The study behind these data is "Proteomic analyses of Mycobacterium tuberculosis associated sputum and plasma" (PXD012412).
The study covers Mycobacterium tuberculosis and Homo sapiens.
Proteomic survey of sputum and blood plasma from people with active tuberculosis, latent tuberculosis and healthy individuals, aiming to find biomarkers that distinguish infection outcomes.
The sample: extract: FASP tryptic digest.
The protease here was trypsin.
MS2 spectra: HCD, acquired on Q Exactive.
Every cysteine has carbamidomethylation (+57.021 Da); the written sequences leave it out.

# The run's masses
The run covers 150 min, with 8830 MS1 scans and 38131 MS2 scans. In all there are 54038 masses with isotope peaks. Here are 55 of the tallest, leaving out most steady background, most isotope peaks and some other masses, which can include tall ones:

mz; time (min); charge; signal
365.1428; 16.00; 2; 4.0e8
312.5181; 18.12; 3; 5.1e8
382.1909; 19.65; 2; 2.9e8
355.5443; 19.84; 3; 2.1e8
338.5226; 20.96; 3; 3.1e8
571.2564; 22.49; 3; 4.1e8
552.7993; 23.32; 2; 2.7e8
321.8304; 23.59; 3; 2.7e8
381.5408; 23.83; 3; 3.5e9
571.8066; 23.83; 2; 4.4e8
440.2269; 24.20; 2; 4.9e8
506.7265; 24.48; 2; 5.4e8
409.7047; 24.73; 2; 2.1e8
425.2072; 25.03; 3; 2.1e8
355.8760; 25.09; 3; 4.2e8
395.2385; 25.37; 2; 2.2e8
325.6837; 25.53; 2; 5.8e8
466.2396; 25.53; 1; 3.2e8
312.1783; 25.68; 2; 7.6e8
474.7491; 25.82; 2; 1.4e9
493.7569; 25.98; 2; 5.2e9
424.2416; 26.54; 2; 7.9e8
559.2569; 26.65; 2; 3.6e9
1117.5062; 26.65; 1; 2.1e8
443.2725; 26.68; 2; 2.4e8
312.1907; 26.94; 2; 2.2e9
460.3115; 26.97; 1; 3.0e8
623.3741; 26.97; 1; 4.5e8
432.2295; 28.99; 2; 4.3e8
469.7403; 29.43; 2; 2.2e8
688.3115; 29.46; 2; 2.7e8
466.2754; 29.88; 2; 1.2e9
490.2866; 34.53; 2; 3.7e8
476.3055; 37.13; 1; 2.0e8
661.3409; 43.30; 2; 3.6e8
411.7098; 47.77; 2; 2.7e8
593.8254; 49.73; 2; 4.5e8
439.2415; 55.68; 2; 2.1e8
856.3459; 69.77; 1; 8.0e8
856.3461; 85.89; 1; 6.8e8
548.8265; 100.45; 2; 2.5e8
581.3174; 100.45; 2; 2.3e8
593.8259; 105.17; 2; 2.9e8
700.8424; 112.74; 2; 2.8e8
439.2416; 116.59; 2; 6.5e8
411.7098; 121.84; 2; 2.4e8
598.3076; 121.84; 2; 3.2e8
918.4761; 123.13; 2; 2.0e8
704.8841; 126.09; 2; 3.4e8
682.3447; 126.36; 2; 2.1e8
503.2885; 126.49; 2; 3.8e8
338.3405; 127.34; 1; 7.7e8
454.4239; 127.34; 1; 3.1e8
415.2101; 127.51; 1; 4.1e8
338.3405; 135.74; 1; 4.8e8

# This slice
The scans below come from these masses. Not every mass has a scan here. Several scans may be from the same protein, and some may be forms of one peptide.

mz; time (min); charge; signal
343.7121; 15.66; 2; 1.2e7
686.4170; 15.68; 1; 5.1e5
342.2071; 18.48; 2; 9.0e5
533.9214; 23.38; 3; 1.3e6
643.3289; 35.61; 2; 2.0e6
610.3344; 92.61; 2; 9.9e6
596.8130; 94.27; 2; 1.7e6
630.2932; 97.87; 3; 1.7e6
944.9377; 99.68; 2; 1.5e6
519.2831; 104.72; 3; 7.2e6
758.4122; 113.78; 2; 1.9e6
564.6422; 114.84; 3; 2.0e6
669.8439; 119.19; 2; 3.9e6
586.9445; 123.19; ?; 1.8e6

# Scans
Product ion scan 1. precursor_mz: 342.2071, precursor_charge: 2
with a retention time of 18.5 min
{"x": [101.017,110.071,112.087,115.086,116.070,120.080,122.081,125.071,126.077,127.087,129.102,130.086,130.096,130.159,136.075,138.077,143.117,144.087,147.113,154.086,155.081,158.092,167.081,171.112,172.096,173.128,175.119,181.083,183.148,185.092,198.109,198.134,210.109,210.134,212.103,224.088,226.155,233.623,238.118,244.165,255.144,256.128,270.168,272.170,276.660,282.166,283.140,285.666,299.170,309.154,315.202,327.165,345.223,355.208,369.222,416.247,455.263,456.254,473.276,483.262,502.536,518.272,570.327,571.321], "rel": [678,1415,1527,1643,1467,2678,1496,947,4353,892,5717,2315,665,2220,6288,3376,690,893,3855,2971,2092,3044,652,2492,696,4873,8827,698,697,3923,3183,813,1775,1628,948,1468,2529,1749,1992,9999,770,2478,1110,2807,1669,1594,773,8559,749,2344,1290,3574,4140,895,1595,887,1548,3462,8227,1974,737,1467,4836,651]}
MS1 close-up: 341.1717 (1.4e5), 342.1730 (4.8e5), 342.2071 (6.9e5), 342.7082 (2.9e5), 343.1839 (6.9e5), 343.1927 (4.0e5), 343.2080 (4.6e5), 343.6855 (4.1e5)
ID: LPGTAPK
Reliability: confident
Ion assignments:
y1-H2O 129.102
y1-NH3 130.086
y1 147.113
a2 183.148
y2-H2O 226.155
int PGT-H2O 238.118
y2 244.165
int PGT 256.128
y6-H2O++ 276.660
y6++ 285.666
y3 315.202
int PGTA 327.165
y4 416.247
y5-H2O 455.263
y5 473.276
y6 570.327

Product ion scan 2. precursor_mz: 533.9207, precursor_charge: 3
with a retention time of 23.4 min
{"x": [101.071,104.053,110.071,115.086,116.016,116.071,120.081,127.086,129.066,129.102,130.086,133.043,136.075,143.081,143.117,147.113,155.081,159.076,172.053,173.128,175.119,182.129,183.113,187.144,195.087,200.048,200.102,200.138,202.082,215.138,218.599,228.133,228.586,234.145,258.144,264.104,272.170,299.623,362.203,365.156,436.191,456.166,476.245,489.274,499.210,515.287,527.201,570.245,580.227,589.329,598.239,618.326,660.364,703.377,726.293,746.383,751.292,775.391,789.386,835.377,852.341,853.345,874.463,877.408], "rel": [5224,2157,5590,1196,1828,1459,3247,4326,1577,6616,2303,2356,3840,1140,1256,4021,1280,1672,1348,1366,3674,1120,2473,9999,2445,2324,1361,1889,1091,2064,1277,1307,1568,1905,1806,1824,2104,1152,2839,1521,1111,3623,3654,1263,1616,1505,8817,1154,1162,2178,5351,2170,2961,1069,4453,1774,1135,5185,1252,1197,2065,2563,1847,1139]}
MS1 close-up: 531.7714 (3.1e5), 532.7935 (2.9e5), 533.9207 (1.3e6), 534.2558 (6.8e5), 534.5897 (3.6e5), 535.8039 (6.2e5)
ID: HGTCAAQVDALNSQK
Reliability: confident
Ion assignments:
imm Q 101.071
imm H 110.071
y1-H2O 129.102
y1-NH3 130.086
imm C(cam) 133.043
y1 147.113
b2 195.087
b4++ 228.586
y2-NH3 258.144
b5++ 264.104
b6++ 299.623
y3 362.203
b4 456.166
y4 476.245
a5 499.210
b5 527.201
a6 570.245
b6-H2O 580.227
y5 589.329
b6 598.239
y6 660.364
b7 726.293
y7 775.391
y8 874.463

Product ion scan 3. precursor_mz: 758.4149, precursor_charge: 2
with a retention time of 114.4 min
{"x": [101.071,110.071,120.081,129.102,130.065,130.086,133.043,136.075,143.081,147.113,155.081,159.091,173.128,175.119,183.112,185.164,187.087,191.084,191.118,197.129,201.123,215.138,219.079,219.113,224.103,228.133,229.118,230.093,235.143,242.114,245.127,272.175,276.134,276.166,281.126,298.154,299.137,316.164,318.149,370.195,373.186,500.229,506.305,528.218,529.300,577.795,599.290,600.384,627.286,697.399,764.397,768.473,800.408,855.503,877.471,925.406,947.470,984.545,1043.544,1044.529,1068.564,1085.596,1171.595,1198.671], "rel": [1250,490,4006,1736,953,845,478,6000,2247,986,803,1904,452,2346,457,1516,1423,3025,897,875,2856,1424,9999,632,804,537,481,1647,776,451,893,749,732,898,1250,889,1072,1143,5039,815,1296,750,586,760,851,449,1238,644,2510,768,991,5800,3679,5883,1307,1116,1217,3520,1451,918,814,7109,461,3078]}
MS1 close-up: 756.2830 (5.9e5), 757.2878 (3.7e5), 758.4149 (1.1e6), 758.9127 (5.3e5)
ID: SMVITESPAALQLR
Reliability: confident
Ion assignments:
imm Q 101.071
int AA 143.081
y1 175.119
a2 191.084
int IT-H2O 197.129
int IT 215.138
b2 219.079
b3 318.149
y5 600.384
y7 768.473
y8 855.503
y9 984.545
y10-NH3 1068.564
y10 1085.596
y11 1198.671

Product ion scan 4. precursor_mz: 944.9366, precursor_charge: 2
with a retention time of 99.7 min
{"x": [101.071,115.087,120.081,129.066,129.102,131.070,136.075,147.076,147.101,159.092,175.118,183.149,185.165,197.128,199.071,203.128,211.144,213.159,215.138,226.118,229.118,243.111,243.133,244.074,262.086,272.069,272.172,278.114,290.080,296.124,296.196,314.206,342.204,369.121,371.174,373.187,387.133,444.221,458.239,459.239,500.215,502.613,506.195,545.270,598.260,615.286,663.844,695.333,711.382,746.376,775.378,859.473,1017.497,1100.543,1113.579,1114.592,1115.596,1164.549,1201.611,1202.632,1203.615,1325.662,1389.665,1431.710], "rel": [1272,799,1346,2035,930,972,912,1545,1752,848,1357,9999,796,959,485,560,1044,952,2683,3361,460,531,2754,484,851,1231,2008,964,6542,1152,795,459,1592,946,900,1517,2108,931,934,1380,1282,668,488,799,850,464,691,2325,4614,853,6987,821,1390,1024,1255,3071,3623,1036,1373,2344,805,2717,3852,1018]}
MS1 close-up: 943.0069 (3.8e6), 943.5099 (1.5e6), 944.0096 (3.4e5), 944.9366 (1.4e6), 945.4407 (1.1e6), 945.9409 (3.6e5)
ID: ECPIPQFAGNPPM[+15.9949]TWK
Reliability: fairly confident
Ion assignments:
imm Q 101.071
imm F 120.081
y1-H2O 129.102
imm W 159.092
int AGN 243.111
a2 262.086
b2-H2O 272.069
b2 290.080
b3-H2O 369.121
int CPI 371.174
int PQF 373.187
b3 387.133
int PQFA 444.221
b4 500.215
int PQFAGN 615.286
y12++ 695.333
y6-CH4SO 711.382
y6 775.378
y10-CH4SO 1100.543
y10 1164.549
y12-CH4SO 1325.662
y12 1389.665

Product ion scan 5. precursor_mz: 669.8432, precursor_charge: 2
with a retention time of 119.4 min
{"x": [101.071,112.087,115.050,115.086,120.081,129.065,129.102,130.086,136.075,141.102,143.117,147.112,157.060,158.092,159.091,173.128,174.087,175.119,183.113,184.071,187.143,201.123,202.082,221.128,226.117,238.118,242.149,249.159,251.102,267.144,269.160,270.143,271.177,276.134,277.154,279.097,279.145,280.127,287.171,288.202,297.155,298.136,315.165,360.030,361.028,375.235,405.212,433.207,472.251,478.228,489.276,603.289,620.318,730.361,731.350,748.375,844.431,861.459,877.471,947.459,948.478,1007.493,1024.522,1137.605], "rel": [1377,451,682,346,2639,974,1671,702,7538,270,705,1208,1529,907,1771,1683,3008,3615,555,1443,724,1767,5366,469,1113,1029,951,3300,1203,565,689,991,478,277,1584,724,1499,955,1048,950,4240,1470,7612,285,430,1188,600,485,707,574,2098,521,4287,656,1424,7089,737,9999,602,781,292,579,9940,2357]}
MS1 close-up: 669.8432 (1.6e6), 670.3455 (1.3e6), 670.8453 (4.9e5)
ID: NSLYLQMNSLR
Reliability: confident
Ion assignments:
imm Q 101.071
imm R-NH3 112.087
imm Y 136.075
y1-NH3 158.092
int SL-CO 173.128
a2 174.087
y1 175.119
int SL-H2O 183.113
b2-H2O 184.071
int SL 201.123
b2 202.082
int LQ 242.149
int LY-CO 249.159
y2-NH3 271.177
int LY 277.154
a3 287.171
y2 288.202
b3-H2O 297.155
b3-NH3 298.136
b3 315.165
y3 375.235
int YLQ 405.212
y4-NH3 472.251
b4 478.228
y4 489.276
y5-NH3 603.289
y5 620.318
y6-H2O 730.361
y6-NH3 731.350
y6 748.375
y7-NH3 844.431
y7 861.459
y8-NH3 1007.493
y8 1024.522
y9 1137.605

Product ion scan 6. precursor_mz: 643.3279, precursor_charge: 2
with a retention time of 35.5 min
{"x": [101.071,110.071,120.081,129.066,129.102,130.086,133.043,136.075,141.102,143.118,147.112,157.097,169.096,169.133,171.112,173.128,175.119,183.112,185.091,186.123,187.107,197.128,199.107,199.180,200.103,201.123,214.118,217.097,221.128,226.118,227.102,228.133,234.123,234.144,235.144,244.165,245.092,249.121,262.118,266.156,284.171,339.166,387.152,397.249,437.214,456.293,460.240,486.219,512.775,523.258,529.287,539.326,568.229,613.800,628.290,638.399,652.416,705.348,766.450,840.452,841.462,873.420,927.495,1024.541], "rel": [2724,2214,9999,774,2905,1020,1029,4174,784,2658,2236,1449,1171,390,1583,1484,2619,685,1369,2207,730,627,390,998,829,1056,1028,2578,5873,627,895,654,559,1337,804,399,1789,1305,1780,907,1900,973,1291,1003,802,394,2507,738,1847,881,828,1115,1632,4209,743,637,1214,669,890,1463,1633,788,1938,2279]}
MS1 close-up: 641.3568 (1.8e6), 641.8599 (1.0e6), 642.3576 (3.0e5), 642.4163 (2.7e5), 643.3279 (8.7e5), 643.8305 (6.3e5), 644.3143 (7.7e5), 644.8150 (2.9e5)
ID: FNPSSDVAALHK
Reliability: confident
Ion assignments:
imm H 110.071
imm F 120.081
y1-H2O 129.102
y1-NH3 130.086
y1 147.112
a2 234.123
b2-NH3 245.092
b2 262.118
y2 284.171
int PSSD 387.152
y3 397.249
int PSSDV 486.219
y10++ 512.775
y5 539.326
y6 638.399
y8 840.452
y9 927.495
y10 1024.541

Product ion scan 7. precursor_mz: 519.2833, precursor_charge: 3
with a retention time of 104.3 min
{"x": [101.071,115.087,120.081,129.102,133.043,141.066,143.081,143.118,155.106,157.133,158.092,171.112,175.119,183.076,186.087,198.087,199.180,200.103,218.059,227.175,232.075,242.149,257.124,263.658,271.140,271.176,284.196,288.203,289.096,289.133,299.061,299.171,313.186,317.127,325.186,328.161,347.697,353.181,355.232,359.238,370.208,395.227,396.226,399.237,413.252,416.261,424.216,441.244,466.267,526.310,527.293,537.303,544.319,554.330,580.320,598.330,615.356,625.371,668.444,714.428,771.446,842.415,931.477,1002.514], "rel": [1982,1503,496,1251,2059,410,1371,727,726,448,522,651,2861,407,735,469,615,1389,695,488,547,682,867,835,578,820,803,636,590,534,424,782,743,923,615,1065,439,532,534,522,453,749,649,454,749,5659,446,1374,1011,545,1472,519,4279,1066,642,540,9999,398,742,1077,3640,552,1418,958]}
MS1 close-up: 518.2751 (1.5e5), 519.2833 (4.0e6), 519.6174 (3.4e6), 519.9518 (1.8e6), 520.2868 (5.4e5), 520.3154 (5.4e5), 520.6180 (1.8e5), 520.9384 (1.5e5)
ID: AAQGLLACGVAQGALR
Reliability: confident
Ion assignments:
imm Q 101.071
a2 115.087
imm C(cam) 133.043
b2 143.081
int GL-CO 143.118
y1-NH3 158.092
int GL 171.112
y1 175.119
int QG 186.087
int LL-CO 199.180
int AQ 200.103
int CG 218.059
int LL 227.175
int AC 232.075
int GAL 242.149
int AQG 257.124
b3 271.140
y2-NH3 271.176
int GLL 284.196
y2 288.203
int ACG 289.096
int QGL 299.171
int CGV 317.127
b4 328.161
int GLLA 355.232
y3 359.238
int AQGL 370.208
y4-NH3 399.237
a5 413.252
y4 416.261
b5-NH3 424.216
b5 441.244
y5-NH3 527.293
b6-NH3 537.303
y5 544.319
b6 554.330
y6-NH3 598.330
y6 615.356
b7 625.371
y7 714.428
y8 771.446
b9 842.415
y9 931.477
y10 1002.514

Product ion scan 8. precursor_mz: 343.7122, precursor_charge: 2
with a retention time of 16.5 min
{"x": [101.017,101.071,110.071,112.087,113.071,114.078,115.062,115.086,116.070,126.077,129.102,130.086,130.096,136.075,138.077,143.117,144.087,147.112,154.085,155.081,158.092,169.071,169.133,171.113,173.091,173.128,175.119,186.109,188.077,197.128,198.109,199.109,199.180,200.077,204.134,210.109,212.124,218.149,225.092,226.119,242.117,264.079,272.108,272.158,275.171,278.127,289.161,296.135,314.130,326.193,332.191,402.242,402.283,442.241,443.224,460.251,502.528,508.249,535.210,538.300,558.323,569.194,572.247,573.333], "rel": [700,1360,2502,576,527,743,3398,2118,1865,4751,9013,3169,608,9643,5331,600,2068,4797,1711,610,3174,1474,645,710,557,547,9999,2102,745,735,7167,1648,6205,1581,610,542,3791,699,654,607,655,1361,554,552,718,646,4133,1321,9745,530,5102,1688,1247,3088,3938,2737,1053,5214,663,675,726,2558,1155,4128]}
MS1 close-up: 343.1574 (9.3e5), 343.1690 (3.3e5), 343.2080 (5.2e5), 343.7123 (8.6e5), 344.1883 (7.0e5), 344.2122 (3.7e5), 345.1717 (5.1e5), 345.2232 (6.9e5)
ID: ILQGGAK
Reliability: confident
Ion assignments:
imm Q 101.071
y1-H2O 129.102
y1-NH3 130.086
y1 147.112
a2 199.180
y2 218.149
y3 275.171
y4 332.191
y5-NH3 443.224
y5 460.251
y6 573.333

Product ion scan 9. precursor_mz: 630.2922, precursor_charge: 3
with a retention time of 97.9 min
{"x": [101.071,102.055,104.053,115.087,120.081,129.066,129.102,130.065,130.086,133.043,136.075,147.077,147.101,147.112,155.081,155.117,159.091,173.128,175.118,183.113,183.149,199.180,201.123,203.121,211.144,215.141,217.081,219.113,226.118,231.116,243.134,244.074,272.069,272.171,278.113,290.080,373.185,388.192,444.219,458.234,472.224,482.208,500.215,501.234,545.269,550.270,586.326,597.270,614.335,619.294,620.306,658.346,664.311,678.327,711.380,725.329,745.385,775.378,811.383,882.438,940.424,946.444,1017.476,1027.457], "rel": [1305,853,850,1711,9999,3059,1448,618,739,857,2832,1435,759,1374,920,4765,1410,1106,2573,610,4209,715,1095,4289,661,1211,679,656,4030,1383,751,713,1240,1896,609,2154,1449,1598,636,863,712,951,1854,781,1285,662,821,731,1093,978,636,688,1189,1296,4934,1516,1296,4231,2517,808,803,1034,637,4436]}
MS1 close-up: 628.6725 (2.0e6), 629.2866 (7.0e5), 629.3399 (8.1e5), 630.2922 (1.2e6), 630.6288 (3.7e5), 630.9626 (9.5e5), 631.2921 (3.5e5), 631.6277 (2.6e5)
Same neutral mass as scan 4, at another charge, but 2 min earlier. Shared peaks include that scan's b2, b4 and y6.
ID: ECPIPQFAGNPPM[+15.9949]TWK
Reliability: confident
Ion assignments:
imm Q 101.071
a1 102.055
imm M 104.053
imm F 120.081
y1-H2O 129.102
y1-NH3 130.086
imm C(cam) 133.043
y1 147.112
imm W 159.091
b2-H2O 272.069
b2 290.080
int PQF 373.185
y6++ 388.192
int PQFA 444.219
a4 472.224
b4-H2O 482.208
b4 500.215
b5 597.270
y5 678.327
y6-CH4SO 711.380
b6 725.329
y6 775.378
y8 946.444
y9 1017.476

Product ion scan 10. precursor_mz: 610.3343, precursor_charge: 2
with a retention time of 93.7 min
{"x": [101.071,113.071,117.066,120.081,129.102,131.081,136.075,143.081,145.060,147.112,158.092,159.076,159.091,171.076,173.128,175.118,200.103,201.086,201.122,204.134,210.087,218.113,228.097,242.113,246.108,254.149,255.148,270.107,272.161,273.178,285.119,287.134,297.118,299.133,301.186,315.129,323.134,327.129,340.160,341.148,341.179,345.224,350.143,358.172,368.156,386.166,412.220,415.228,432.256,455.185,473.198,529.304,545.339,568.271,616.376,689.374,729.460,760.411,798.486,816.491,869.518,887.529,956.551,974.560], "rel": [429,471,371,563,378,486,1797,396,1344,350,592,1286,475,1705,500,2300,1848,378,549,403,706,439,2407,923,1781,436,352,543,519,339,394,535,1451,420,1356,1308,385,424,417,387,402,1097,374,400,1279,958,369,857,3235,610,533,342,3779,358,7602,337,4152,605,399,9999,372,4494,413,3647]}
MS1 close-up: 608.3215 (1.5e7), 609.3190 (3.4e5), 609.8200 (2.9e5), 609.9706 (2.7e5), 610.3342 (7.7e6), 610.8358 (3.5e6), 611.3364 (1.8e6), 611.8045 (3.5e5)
ID: SGTSASLAISGLR
Reliability: confident
Ion assignments:
a2 117.066
int GT-CO 131.081
b2 145.060
y1-NH3 158.092
int GT 159.076
int SL-CO 173.128
y1 175.118
int SL 201.122
a3 218.113
b3-H2O 228.097
b3 246.108
int ASL-H2O 254.149
int ASL 272.161
b4-H2O 315.129
y3 345.224
b5-H2O 386.166
y4-NH3 415.228
y4 432.256
b6-H2O 473.198
y11-H2O++ 529.304
y5 545.339
y6 616.376
y7 729.460
y8-H2O 798.486
y8 816.491
y9-H2O 869.518
y9 887.529
y10-H2O 956.551
y10 974.560

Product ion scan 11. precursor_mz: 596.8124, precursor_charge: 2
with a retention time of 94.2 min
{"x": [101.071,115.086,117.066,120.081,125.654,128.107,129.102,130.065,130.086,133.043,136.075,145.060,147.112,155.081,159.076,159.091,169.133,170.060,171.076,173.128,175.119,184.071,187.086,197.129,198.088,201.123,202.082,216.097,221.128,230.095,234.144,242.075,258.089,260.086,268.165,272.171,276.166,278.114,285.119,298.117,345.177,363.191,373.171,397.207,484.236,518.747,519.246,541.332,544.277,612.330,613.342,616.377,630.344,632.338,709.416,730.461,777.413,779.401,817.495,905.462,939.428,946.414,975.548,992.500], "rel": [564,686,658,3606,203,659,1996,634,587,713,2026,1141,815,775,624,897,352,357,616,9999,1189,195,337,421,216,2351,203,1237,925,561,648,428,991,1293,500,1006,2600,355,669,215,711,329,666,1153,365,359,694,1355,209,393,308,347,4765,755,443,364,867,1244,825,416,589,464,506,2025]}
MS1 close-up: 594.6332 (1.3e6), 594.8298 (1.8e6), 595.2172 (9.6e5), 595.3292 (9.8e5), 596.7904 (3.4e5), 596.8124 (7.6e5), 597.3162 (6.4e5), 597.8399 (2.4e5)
ID: SISGAFPGIESK
Reliability: confident
Ion assignments:
int SG-CO 117.066
imm F 120.081
y1-H2O 129.102
y1-NH3 130.086
int SG 145.060
y1 147.112
int PG 155.081
a2 173.128
int SGA-H2O 198.088
b2 201.123
int SGA 216.097
y2 234.144
int PGI 268.165
b4 345.177
y3 363.191
int PGIE 397.207
int PGIES 484.236
y6-H2O 612.330
y6 630.344
y7 777.413
y9 905.462
y10 992.500

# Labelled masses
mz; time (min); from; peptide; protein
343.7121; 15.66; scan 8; ILQGGAK; STOM
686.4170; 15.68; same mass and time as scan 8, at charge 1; ILQGGAK; STOM
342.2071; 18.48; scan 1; LPGTAPK; IGLV1-47 (or a close relative)
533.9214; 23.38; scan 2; HGTCAAQVDALNSQK; RNASET2
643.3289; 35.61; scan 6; FNPSSDVAALHK; ANXA1
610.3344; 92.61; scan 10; SGTSASLAISGLR; IGLV1-47
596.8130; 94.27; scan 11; SISGAFPGIESK; MMP8
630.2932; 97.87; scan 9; ECPIPQFAGNPPM[+15.9949]TWK; CYBB
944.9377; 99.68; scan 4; ECPIPQFAGNPPM[+15.9949]TWK; CYBB
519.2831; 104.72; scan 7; AAQGLLACGVAQGALR; PGLYRP1
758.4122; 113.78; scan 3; SMVITESPAALQLR; STOM
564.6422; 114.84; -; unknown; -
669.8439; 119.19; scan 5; NSLYLQMNSLR; IGHV3-7 (or a close relative)
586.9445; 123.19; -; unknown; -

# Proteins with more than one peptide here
- Scans 1 and 10: 2 peptides of Immunoglobulin lambda variable 1-47 (IGLV1-47, P01700). These scans cover residues 59-65 and 87-99 of its 117 residues. 1 of the peptides could also come from a close relative.
- Scans 3 and 8: 2 peptides of Stomatin (STOM, P27105). These scans cover residues 71-77 and 238-251 of its 288 residues.